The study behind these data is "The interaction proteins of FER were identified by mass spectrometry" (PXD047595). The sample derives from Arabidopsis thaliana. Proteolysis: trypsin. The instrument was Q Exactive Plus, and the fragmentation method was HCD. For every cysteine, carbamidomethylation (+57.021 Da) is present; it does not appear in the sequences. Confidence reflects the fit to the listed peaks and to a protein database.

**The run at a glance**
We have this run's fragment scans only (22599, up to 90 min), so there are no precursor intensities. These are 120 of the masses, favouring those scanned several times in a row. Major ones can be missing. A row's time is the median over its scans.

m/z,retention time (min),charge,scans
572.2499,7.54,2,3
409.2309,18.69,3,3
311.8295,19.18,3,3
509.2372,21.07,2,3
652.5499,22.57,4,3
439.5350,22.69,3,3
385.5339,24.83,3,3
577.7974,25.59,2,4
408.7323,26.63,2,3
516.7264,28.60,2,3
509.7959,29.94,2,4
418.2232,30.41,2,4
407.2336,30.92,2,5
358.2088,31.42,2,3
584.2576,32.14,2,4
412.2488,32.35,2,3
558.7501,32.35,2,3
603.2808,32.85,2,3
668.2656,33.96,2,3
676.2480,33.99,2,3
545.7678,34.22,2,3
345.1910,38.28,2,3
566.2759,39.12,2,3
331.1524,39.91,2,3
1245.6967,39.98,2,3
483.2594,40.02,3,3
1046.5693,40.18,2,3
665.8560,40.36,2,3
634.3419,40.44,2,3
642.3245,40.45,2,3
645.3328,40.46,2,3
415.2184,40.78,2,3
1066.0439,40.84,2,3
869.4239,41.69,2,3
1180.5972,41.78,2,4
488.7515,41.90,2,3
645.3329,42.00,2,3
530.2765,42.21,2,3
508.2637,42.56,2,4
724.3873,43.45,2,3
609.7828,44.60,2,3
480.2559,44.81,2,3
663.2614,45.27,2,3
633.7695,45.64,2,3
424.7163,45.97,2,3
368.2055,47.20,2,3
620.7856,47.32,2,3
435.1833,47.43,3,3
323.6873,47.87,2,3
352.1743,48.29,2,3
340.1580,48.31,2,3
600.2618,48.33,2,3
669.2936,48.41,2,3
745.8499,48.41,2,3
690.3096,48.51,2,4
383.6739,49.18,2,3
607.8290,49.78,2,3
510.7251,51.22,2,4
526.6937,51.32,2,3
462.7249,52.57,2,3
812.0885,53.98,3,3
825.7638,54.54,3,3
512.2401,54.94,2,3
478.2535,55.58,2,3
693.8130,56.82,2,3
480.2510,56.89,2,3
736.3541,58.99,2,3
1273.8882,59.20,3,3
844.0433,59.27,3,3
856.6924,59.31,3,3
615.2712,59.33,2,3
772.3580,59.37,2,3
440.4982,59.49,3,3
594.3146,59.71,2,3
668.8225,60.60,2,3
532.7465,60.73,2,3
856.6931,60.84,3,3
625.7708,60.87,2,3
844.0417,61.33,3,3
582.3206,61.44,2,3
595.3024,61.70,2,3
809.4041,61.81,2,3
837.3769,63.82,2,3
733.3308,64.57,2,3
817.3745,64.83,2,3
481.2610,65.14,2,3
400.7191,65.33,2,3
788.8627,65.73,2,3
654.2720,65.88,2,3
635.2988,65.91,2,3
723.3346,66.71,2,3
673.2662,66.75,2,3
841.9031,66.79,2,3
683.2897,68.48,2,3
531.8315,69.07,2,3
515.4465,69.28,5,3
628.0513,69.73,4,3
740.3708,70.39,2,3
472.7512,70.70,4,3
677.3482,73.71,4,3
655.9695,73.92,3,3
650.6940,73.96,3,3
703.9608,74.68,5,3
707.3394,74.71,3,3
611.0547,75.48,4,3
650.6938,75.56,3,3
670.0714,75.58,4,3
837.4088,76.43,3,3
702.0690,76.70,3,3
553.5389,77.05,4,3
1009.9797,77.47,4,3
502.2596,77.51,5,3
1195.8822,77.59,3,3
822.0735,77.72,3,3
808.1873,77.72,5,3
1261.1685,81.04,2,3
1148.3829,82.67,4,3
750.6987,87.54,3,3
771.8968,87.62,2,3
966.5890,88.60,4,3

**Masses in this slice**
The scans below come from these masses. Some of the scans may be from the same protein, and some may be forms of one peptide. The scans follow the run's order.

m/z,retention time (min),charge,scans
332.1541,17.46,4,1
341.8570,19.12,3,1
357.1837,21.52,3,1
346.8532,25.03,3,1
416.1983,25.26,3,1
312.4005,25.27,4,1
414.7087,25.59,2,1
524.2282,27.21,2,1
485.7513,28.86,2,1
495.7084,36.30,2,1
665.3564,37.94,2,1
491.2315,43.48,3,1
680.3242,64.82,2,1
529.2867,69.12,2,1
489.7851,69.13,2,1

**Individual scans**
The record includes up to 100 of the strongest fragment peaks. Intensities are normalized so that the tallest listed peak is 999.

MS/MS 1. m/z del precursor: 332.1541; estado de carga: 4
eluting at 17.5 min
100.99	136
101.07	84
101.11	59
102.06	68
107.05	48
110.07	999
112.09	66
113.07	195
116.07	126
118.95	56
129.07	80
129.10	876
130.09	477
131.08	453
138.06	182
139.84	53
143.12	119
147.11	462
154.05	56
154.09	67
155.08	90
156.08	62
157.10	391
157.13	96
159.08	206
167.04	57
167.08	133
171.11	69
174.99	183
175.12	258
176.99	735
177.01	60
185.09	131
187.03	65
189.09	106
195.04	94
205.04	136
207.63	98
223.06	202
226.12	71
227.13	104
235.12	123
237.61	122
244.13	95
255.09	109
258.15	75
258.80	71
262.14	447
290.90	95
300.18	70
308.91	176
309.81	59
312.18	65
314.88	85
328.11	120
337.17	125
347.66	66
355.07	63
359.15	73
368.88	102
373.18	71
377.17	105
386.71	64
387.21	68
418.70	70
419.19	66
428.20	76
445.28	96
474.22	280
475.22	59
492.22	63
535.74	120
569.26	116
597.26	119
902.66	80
Hits:
1. ASPSEKDHPDDK (confidence 0.99)
Source protein: Peroxidase 16 (PER16, Q96518)
Ion assignments: y(1) (147.11); y(2) (262.14); y(3) (377.17); y(3)++ (189.09); y(4) (474.22); y(4)++ (237.61); y(8)++ (492.22); y(9)++ (535.74); b(2) (159.08); b(9)++ (475.22); y(1)-H2O (129.10); y(1)-NH3 (130.09); y(2)-H2O (244.13); y(3)-H2O (359.15); y(7)-H2O++ (418.70); y(7)-NH3++ (419.19); a(2) (131.08); internal PDD (328.11); imm. K (101.11); imm. E (102.06); imm. H (110.07)

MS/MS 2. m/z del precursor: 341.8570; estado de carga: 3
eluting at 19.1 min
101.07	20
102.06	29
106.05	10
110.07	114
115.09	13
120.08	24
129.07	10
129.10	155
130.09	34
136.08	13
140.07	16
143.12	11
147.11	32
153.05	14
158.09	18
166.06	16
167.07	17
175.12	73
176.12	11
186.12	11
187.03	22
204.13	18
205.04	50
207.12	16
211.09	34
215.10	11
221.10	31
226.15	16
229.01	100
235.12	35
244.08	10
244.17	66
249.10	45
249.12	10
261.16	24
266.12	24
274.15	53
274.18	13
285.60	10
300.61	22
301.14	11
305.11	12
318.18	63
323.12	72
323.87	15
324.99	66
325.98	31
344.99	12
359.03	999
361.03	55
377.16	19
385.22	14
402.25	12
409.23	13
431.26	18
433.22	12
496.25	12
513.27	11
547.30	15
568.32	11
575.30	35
Hits:
1. ETKPHLGGGK (confidence 0.90)
Source protein: FT-interacting protein 4 (FTIP4, Q9C8H3)
Ion assignments: y(1) (147.11); y(2) (204.13); y(3) (261.16); y(4) (318.18); y(5) (431.26); y(6) (568.32); y(1)-H2O (129.10); y(1)-NH3 (130.09); y(2)-H2O (186.12); b(5)-H2O (575.30); a(1) (102.06); imm. H (110.07)

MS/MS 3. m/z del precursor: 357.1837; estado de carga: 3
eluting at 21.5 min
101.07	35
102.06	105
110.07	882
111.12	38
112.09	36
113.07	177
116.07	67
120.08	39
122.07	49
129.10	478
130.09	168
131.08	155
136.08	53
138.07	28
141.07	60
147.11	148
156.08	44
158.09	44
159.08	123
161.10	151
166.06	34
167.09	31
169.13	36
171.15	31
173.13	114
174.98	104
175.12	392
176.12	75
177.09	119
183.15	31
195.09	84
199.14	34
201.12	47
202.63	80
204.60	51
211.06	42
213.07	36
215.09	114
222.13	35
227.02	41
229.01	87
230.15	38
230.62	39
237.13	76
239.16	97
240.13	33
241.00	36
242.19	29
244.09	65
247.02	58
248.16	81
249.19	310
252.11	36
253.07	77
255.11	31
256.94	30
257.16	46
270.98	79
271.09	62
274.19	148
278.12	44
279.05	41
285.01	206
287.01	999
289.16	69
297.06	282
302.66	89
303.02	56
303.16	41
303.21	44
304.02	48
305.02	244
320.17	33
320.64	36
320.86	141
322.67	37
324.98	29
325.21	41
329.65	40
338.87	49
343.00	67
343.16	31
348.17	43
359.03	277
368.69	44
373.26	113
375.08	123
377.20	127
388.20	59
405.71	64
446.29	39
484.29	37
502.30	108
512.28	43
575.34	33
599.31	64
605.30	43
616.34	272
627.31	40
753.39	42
Hits:
1. GTTGHNEVVR (confidence 0.99)
Source protein: Peptide methionine sulfoxide reductase A4, chloroplastic (MSR4, P54150)
Ion assignments: y(1) (175.12); y(2) (274.19); y(3) (373.26); y(4) (502.30); y(5) (616.34); y(6) (753.39); y(6)++ (377.20); y(7)++ (405.71); b(2) (159.08); y(1)-NH3 (158.09); y(2)-NH3 (257.16); y(4)-H2O (484.29); y(5)-NH3 (599.31); y(6)-NH3++ (368.69); b(2)-H2O (141.07); a(2) (131.08); internal NEV (343.16); imm. E (102.06); imm. H (110.07); imm. R-NH3 (112.09)

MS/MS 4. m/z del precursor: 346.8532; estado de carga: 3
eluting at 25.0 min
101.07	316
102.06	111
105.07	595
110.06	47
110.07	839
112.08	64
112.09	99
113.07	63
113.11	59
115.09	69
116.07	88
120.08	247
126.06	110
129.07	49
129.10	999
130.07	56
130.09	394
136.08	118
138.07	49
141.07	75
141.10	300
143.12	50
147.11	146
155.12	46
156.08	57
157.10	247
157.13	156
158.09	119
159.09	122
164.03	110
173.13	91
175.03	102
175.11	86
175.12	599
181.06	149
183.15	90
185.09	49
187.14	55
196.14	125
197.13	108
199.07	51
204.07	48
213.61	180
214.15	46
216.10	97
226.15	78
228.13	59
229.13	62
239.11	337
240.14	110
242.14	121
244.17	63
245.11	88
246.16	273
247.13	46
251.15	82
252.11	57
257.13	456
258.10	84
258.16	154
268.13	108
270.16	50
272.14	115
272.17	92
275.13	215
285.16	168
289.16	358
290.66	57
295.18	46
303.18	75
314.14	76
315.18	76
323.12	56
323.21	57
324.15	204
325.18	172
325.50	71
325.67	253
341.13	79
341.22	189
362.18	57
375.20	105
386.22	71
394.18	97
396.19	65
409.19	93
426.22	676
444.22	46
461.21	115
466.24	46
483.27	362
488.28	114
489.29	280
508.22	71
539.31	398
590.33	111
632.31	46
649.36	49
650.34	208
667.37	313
Hits:
1. SQGVQIHNR (confidence 0.99)
Source protein: DNA-directed RNA polymerase subunit beta'' (rpoC2, P56764)
Ion assignments: y(1) (175.12); y(2) (289.16); y(3) (426.22); y(3)++ (213.61); y(4) (539.31); y(4)++ (270.16); y(5) (667.37); b(2) (216.10); y(1)-NH3 (158.09); y(2)-NH3 (272.14); y(3)-NH3 (409.19); y(5)-NH3 (650.34); y(5)-NH3++ (325.67); b(2)-NH3 (199.07); internal QGV (285.16); internal VQI (341.22); imm. Q (101.07); imm. H (110.07); imm. R-NH3 (112.09)

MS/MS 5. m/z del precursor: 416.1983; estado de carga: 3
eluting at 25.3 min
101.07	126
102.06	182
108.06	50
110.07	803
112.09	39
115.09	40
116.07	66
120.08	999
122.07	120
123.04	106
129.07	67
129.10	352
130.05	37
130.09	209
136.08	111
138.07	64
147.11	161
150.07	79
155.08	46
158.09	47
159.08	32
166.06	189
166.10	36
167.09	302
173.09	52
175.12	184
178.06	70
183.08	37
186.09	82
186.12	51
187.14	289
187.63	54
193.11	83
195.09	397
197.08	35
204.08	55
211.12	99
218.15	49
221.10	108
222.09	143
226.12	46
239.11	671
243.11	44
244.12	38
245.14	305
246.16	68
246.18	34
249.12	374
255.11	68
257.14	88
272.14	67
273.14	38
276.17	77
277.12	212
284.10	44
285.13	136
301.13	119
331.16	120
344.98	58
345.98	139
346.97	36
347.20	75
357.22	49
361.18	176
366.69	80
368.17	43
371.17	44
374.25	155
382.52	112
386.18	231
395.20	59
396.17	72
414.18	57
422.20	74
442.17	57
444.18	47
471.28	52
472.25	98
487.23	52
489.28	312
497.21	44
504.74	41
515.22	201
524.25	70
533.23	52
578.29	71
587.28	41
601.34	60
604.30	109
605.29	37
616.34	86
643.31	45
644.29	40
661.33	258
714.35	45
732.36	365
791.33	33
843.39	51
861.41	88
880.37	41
Hits:
1. THFEAGDDRAK (confidence 0.99)
Source protein: Photosystem I reaction center subunit V, chloroplastic (PSAG, Q9S7N7)
Ion assignments: y(1) (147.11); y(2) (218.15); y(3) (374.25); y(3)++ (187.63); y(4) (489.28); y(4)++ (245.14); y(5) (604.30); y(6) (661.33); y(6)++ (331.16); y(7) (732.36); y(7)++ (366.69); y(8) (861.41); y(9)++ (504.74); y(10)+++ (382.52); b(2) (239.11); b(3) (386.18); b(4) (515.22); y(1)-H2O (129.10); y(1)-NH3 (130.09); y(3)-NH3 (357.22); y(4)-NH3 (472.25); y(5)-NH3 (587.28); y(6)-H2O (643.31); y(7)-H2O (714.35); y(8)-H2O (843.39); y(8)-H2O++ (422.20); b(2)-H2O (221.10); b(3)-H2O (368.17); b(4)-H2O (497.21); a(2) (211.12); a(4) (487.23); internal AG-CO (101.07); internal AG (129.07); internal FE-CO (249.12); internal HF-CO (257.14); internal DR (272.14); internal FE (277.12); internal HF (285.13); internal HFE-H2O (396.17); internal HFE (414.18); internal GDDR (444.18); imm. E (102.06); imm. H (110.07); imm. R-NH3 (112.09); imm. F (120.08)

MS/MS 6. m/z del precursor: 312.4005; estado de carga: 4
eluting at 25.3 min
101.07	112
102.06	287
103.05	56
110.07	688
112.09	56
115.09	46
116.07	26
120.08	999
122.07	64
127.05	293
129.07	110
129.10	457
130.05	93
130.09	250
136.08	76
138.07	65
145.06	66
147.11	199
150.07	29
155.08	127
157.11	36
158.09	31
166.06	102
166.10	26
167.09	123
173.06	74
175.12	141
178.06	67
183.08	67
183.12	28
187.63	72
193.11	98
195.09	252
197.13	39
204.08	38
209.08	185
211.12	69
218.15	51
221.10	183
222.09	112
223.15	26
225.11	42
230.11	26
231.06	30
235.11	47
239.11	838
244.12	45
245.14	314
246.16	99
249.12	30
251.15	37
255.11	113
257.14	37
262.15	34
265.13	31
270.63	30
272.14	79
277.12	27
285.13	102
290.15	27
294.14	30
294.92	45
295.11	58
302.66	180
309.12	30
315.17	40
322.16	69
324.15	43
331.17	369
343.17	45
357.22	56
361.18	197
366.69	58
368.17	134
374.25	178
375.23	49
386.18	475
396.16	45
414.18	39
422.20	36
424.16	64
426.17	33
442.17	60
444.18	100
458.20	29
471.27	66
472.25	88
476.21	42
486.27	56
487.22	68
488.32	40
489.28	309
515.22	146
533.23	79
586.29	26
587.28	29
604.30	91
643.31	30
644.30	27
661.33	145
The same neutral mass as scan 5, in a different charge state and at about the same time. Recurring here: that scan's y(3), y(3)++, y(4), y(4)++, y(5), y(6), y(6)++ and y(7)++.
Hits:
1. THFEAGDDRAK (confidence 0.99)
Source protein: Photosystem I reaction center subunit V, chloroplastic (PSAG, Q9S7N7)
Ion assignments: y(1) (147.11); y(2) (218.15); y(3) (374.25); y(3)++ (187.63); y(4) (489.28); y(4)++ (245.14); y(5) (604.30); y(5)++ (302.66); y(6) (661.33); y(6)++ (331.17); y(7)++ (366.69); b(2) (239.11); b(3) (386.18); b(4) (515.22); y(1)-H2O (129.10); y(1)-NH3 (130.09); y(3)-NH3 (357.22); y(4)-H2O (471.27); y(4)-NH3 (472.25); y(5)-NH3 (587.28); y(5)-NH3++ (294.14); y(6)-H2O (643.31); y(6)-NH3 (644.30); y(6)-H2O++ (322.16); y(8)-H2O++ (422.20); b(2)-H2O (221.10); b(3)-H2O (368.17); a(2) (211.12); internal AG-CO (101.07); internal AG (129.07); internal GD-CO (145.06); internal GD (173.06); internal DD (231.06); internal FE-CO (249.12); internal HF-CO (257.14); internal DR (272.14); internal FE (277.12); internal HF (285.13); internal DRA (343.17); internal HFE-H2O (396.16); internal HFE (414.18); internal GDDR (444.18); internal DDRA (458.20); imm. E (102.06); imm. H (110.07); imm. R-NH3 (112.09); imm. F (120.08)

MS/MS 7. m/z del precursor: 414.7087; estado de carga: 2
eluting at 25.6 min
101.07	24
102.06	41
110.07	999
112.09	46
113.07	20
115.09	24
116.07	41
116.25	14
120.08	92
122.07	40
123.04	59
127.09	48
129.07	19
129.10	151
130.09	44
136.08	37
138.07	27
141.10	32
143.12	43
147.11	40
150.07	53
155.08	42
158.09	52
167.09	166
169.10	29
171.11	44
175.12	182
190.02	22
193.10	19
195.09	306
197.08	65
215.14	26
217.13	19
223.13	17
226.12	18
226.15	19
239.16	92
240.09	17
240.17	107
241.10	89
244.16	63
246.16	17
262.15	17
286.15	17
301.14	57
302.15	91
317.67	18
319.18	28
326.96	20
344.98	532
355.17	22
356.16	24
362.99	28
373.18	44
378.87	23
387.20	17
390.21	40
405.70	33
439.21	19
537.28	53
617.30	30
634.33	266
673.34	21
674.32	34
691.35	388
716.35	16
Hits:
1. HGPFQSR (confidence 0.99)
Source protein: 2S seed storage protein 2 (AT2S2, P15458) (or a close relative)
Ion assignments: y(1) (175.12); y(2) (262.15); y(3) (390.21); y(4) (537.28); y(5) (634.33); y(5)++ (317.67); y(6) (691.35); b(2) (195.09); b(4) (439.21); y(1)-NH3 (158.09); y(3)-NH3 (373.18); y(5)-NH3 (617.30); y(6)-H2O (673.34); y(6)-NH3 (674.32); a(2) (167.09); precursor-H2O++ (405.70); internal GP-CO (127.09); internal GP (155.08); imm. Q (101.07); imm. H (110.07); imm. R-NH3 (112.09); imm. F (120.08)

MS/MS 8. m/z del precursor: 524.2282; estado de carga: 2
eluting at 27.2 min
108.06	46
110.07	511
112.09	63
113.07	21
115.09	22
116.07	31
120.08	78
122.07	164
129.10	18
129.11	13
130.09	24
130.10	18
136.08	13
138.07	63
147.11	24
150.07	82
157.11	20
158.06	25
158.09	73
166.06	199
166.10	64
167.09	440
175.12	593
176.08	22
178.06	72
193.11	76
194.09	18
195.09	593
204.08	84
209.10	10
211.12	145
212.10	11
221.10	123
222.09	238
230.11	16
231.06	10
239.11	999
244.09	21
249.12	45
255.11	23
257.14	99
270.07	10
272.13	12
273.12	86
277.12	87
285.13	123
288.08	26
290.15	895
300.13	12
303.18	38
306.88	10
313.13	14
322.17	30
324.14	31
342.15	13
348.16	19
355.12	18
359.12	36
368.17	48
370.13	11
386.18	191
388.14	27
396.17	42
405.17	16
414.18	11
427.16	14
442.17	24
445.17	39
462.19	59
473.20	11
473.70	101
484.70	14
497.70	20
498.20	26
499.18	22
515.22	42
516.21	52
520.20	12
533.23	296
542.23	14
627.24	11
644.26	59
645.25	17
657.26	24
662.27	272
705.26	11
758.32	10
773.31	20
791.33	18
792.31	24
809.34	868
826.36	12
Against scan 6, this peptide measures about 199.13 Da lighter. Recurring here: scan 6's b(2), b(3) and b(4). Shifted by that mass: that scan's y(3) to 175.12 (y(1) here), y(4) to 290.15 (y(2) here), y(5) to 405.17 (y(3) here), y(6) to 462.19 (y(4) here).
Hits:
1. THFEAGDDR (confidence 0.99)
Source protein: Photosystem I reaction center subunit V, chloroplastic (PSAG, Q9S7N7)
Ion assignments: y(1) (175.12); y(2) (290.15); y(3) (405.17); y(4) (462.19); y(5) (533.23); y(6) (662.27); y(7) (809.34); y(8)++ (473.70); b(2) (239.11); b(3) (386.18); b(4) (515.22); b(7) (758.32); y(1)-H2O (157.11); y(1)-NH3 (158.09); y(2)-H2O (272.13); y(2)-NH3 (273.12); y(3)-NH3 (388.14); y(4)-NH3 (445.17); y(5)-NH3 (516.21); y(6)-H2O (644.26); y(7)-H2O (791.33); y(7)-NH3 (792.31); y(7)-H2O++ (396.17); b(2)-H2O (221.10); b(3)-H2O (368.17); a(2) (211.12); internal DD (231.06); internal AGD (244.09); internal FE-CO (249.12); internal HF-CO (257.14); internal FE (277.12); internal HF (285.13); internal GDD (288.08); internal FEA (348.16); internal AGDD (359.12); internal HFE (414.18); imm. H (110.07); imm. R-NH3 (112.09); imm. F (120.08); imm. R (129.11)

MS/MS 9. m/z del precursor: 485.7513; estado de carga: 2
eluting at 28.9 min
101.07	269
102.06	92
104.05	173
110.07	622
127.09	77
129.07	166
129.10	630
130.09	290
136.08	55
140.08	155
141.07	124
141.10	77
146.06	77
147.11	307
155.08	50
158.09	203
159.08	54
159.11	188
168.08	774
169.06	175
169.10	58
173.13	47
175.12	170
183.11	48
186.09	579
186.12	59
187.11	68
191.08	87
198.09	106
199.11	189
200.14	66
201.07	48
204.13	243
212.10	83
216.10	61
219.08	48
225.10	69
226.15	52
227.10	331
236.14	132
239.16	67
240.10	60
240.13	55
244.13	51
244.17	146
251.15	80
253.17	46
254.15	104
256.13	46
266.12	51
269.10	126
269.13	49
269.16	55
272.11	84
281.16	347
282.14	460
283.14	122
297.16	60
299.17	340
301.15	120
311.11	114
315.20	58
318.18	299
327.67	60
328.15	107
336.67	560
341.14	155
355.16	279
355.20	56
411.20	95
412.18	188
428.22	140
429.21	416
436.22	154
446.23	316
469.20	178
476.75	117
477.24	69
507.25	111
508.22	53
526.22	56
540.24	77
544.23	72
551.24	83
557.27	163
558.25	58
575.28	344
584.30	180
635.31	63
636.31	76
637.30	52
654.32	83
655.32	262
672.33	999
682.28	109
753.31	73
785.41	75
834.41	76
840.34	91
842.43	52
Hits:
1. QGLPEQNGK (confidence 0.99)
Source protein: Photosystem I reaction center subunit V, chloroplastic (PSAG, Q9S7N7)
Ion assignments: y(1) (147.11); y(2) (204.13); y(3) (318.18); y(4) (446.23); y(5) (575.28); y(6) (672.33); y(6)++ (336.67); y(7) (785.41); y(8) (842.43); b(2) (186.09); b(3) (299.17); y(1)-H2O (129.10); y(1)-NH3 (130.09); y(2)-H2O (186.12); y(2)-NH3 (187.11); y(3)-NH3 (301.15); y(4)-H2O (428.22); y(4)-NH3 (429.21); y(5)-H2O (557.27); y(5)-NH3 (558.25); y(6)-H2O (654.32); y(6)-H2O++ (327.67); y(6)-NH3++ (328.15); b(2)-H2O (168.08); b(2)-NH3 (169.06); b(3)-H2O (281.16); b(3)-NH3 (282.14); b(5)-H2O (507.25); b(6)-H2O (635.31); a(1) (101.07); a(2) (158.09); precursor-H2O++ (476.75); internal PE-CO (199.11); internal PE (227.10); internal PEQ (355.16); internal PEQN (469.20); internal PEQNG (526.22); imm. E (102.06)
Probably co-isolated: MSAMDSSSR (2+, m/z 486.20): y(1) (175.12); b(2) (219.08); y(4) (436.22); y(5) (551.24); y(6) (682.28); y(7) (753.31)

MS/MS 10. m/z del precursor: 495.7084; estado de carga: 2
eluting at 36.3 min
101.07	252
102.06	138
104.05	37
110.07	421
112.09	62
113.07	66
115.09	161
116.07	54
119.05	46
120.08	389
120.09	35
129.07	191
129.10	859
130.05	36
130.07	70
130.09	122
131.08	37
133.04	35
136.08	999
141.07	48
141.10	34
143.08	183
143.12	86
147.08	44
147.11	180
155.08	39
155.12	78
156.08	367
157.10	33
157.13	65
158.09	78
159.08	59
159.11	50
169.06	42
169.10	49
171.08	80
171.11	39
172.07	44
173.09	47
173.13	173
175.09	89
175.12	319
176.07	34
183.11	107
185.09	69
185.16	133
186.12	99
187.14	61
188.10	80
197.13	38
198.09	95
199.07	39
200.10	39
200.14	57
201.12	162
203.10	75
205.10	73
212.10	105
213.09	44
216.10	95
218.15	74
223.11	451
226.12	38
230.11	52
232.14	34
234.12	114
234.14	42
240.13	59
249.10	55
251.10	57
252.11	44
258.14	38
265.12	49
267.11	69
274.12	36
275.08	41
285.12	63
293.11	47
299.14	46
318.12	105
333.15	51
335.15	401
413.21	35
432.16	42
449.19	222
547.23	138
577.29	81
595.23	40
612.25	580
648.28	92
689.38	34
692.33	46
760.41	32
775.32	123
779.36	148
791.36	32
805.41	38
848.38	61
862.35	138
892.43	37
Hits:
1. GASYYNCR (confidence 0.99)
Source protein: Rapid alkalinization factor 23 (RALF23, Q9LUS7) (or a close relative)
Ion assignments: y(1) (175.12); y(2) (335.15); y(3) (449.19); y(4) (612.25); y(5) (775.32); y(6) (862.35); b(2) (129.07); b(3) (216.10); y(1)-NH3 (158.09); y(2)-NH3 (318.12); y(3)-NH3 (432.16); y(4)-NH3 (595.23); b(3)-H2O (198.09); a(2) (101.07); a(3) (188.10); imm. R-NH3 (112.09); imm. C(cam) (133.04); imm. Y (136.08)

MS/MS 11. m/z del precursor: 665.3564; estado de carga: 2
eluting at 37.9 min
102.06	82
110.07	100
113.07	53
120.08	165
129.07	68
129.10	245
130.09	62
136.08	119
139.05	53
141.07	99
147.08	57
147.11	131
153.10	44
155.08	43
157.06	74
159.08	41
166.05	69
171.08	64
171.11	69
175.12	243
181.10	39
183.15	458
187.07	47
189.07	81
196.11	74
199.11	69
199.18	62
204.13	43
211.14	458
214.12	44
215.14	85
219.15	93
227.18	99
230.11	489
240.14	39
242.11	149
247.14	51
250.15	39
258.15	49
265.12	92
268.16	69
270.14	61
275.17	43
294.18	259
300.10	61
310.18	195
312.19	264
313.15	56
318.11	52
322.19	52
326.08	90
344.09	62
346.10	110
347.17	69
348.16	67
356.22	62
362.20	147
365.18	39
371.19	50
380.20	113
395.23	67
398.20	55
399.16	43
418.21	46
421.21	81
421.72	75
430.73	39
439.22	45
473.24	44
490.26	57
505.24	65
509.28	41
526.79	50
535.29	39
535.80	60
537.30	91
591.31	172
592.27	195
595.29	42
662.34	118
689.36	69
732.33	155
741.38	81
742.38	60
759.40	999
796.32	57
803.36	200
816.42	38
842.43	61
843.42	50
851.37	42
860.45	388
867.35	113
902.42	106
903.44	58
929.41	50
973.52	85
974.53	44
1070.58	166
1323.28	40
Hits:
1. GTTPLTPATQSQK (confidence 0.99)
Source protein: Jacalin-related lectin 34 (JAL34, O04310)
Ion assignments: y(1) (147.11); y(2) (275.17); y(3) (362.20); y(4) (490.26); y(5) (591.31); y(6) (662.34); y(7) (759.40); y(7)++ (380.20); y(8) (860.45); y(8)++ (430.73); y(10) (1070.58); y(10)++ (535.80); b(2) (159.08); y(1)-H2O (129.10); y(1)-NH3 (130.09); y(2)-NH3 (258.15); y(7)-H2O (741.38); y(7)-NH3 (742.38); y(7)-H2O++ (371.19); y(8)-H2O (842.43); y(8)-NH3 (843.42); y(8)-H2O++ (421.72); y(10)-H2O++ (526.79); b(2)-H2O (141.07); b(3)-H2O (242.11); internal TPA (270.14); internal TPL-H2O (294.18); internal TPL (312.19); internal PATQ (398.20)

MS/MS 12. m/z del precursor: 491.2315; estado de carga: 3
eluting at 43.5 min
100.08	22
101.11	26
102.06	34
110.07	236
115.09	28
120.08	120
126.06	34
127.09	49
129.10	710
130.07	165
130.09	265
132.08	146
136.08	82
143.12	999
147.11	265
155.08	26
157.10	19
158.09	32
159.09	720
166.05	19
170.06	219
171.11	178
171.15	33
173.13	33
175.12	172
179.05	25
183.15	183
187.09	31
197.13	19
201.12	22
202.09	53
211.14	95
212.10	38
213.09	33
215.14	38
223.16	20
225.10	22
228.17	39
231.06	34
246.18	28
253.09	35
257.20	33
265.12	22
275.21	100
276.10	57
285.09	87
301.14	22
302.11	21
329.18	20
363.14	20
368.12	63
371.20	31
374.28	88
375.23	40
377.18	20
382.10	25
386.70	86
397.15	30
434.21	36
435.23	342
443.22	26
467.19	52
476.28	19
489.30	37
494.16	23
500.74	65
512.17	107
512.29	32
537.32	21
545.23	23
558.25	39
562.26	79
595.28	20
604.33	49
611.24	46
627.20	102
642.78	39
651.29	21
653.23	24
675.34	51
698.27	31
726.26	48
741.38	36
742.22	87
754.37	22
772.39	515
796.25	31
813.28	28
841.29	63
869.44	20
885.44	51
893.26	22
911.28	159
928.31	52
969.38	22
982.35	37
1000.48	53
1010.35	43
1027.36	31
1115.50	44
Hits:
1. AVWDDGSHDDVKK (confidence 0.99)
Source protein: Jacalin-related lectin 34 (JAL34, O04310)
Ion assignments: y(1) (147.11); y(2) (275.21); y(3) (374.28); y(4) (489.30); y(5) (604.33); y(6) (741.38); y(6)++ (371.20); y(8) (885.44); y(8)++ (443.22); y(9)++ (500.74); y(10) (1115.50); y(10)++ (558.25); y(11)++ (651.29); b(2) (171.11); y(1)-H2O (129.10); y(1)-NH3 (130.09); y(2)-H2O (257.20); y(11)-NH3++ (642.78); a(2) (143.12); internal HDD (368.12); internal DGSH (397.15); internal HDDV (467.19); imm. K (101.11); imm. H (110.07); imm. W (159.09)

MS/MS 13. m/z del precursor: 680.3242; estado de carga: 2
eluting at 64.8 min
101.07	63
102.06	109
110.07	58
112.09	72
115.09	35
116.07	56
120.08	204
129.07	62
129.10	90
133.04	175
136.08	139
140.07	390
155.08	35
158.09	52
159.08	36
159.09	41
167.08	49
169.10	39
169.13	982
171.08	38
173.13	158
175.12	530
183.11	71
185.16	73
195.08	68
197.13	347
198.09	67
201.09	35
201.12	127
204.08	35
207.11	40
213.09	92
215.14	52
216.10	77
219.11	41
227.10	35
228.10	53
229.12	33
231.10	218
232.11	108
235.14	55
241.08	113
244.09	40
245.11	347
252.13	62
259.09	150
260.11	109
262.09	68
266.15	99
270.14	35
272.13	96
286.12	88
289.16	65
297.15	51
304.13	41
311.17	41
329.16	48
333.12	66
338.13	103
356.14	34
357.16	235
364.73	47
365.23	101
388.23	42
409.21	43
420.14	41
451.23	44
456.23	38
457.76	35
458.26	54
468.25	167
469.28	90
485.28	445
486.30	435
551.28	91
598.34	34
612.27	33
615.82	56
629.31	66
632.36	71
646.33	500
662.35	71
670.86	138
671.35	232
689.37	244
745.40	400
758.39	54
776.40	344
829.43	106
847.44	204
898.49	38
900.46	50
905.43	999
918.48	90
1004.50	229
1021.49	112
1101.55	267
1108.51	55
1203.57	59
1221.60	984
Hits:
1. EEPVCVCPTLR (confidence 0.99)
Source protein: 2S seed storage protein 2 (AT2S2, P15458) (or a close relative)
Ion assignments: y(1) (175.12); y(4) (486.30); y(5) (646.33); y(6) (745.40); y(7) (905.43); y(8) (1004.50); y(9) (1101.55); y(9)++ (551.28); b(2) (259.09); b(3) (356.14); y(1)-NH3 (158.09); y(4)-NH3 (469.28); y(5)-NH3 (629.31); b(2)-H2O (241.08); b(3)-H2O (338.13); a(1) (102.06); a(2) (231.10); internal PVC (357.16); internal CVC (420.14); internal PVCV (456.23); imm. R-NH3 (112.09); imm. C(cam) (133.04)

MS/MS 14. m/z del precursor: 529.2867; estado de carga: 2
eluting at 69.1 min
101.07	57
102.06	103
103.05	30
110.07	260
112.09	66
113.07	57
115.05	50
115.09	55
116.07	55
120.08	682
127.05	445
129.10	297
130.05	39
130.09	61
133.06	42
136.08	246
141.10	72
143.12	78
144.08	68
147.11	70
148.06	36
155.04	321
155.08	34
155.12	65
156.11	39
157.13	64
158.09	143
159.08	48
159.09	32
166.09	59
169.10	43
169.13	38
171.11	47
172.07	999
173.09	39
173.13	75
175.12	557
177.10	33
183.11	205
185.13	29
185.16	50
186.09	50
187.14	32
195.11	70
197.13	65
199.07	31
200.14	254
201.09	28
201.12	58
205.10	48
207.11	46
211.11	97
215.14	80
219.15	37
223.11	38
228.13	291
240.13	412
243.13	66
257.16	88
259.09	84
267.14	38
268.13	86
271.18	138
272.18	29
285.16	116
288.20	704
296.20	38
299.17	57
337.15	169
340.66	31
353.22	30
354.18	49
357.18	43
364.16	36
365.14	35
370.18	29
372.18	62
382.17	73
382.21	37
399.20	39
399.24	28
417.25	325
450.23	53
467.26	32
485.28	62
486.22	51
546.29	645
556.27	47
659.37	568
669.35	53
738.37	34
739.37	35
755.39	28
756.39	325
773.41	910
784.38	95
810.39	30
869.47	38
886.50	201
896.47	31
Hits:
1. GNINIEELR (confidence 0.99)
Source protein: Glycine dehydrogenase (decarboxylating) 2, mitochondrial (GLDP2, O80988)
Ion assignments: y(1) (175.12); y(2) (288.20); y(3) (417.25); y(4) (546.29); y(5) (659.37); y(6) (773.41); y(7) (886.50); b(2) (172.07); b(3) (285.16); b(4) (399.20); y(1)-NH3 (158.09); y(2)-NH3 (271.18); y(3)-H2O (399.24); y(6)-NH3 (756.39); y(7)-NH3 (869.47); b(2)-NH3 (155.04); b(3)-H2O (267.14); b(3)-NH3 (268.13); b(4)-NH3 (382.17); a(2) (144.08); a(3) (257.16); internal NI-CO (200.14); internal IE-CO (215.14); internal NI (228.13); internal IE (243.13); internal EE (259.09); internal NIE (357.18); internal IEE (372.18); internal NIEE (486.22); imm. E (102.06); imm. R-NH3 (112.09)

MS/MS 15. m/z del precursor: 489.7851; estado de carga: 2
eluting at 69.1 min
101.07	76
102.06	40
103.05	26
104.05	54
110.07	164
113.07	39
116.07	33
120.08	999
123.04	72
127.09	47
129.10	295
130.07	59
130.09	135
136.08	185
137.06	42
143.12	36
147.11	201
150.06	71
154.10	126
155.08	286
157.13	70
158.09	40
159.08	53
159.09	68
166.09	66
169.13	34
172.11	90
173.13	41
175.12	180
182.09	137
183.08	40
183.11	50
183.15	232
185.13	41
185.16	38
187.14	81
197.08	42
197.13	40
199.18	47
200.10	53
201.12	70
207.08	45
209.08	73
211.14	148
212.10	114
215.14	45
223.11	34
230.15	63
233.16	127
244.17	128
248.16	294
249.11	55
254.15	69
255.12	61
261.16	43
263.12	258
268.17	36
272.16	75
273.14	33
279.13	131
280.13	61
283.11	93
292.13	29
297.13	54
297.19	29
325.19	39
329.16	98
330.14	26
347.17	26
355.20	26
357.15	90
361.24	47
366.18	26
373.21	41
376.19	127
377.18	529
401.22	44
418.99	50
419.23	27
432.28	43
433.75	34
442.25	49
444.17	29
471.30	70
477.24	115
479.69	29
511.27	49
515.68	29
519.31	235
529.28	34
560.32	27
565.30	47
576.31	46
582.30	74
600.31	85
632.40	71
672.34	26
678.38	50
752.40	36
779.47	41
Hits:
1. QAFISAITK (confidence 0.99)
Source protein: Peroxidase 16 (PER16, Q96518)
Ion assignments: y(1) (147.11); y(2) (248.16); y(3) (361.24); y(4) (432.28); y(5) (519.31); y(6) (632.40); y(7) (779.47); b(2) (200.10); b(3) (347.17); y(1)-H2O (129.10); y(1)-NH3 (130.09); y(2)-H2O (230.15); b(2)-H2O (182.09); b(2)-NH3 (183.08); b(3)-H2O (329.16); b(3)-NH3 (330.14); b(4)-H2O (442.25); b(5)-H2O (529.28); b(6)-H2O (600.31); a(1) (101.07); a(2) (172.11); internal ISA-H2O (254.15); internal ISA (272.16); internal AFIS (419.23); imm. F (120.08)

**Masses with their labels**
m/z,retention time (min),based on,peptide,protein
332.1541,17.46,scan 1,ASPSEKDHPDDK,PER16
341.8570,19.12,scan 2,ETKPHLGGGK,FTIP4
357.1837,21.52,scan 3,GTTGHNEVVR,MSR4
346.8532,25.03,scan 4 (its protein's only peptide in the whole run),SQGVQIHNR,rpoC2 (rests on one peptide)
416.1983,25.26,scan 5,THFEAGDDRAK,PSAG
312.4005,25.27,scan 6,THFEAGDDRAK,PSAG
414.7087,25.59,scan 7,HGPFQSR,AT2S2 (or a close relative)
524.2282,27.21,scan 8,THFEAGDDR,PSAG
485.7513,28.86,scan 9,QGLPEQNGK,PSAG
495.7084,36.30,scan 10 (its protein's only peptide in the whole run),GASYYNCR,RALF23 (or a close relative) (rests on one peptide)
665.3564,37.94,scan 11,GTTPLTPATQSQK,JAL34
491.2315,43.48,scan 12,AVWDDGSHDDVKK,JAL34
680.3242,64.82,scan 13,EEPVCVCPTLR,AT2S2 (or a close relative)
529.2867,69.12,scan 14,GNINIEELR,GLDP2
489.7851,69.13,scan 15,QAFISAITK,PER16

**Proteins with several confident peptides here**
- Scans 1 and 15: 2 peptides of Peroxidase 16 (PER16, Q96518). These scans cover residues 79-90 and 293-301 of its 323 residues.
- Scans 5, 6, 8 and 9: 3 peptides of Photosystem I reaction center subunit V, chloroplastic (PSAG, Q9S7N7). These scans cover residues 94-113 of its 160 residues.
- Scans 7 and 13: 2 peptides of 2S seed storage protein 2 (AT2S2, P15458). These scans cover residues 109-119 and 131-137 of its 170 residues. Each could also come from a close relative.
- Scans 11 and 12: 2 peptides of Jacalin-related lectin 34 (JAL34, O04310). These scans cover residues 418-430 and 550-562 of its 705 residues.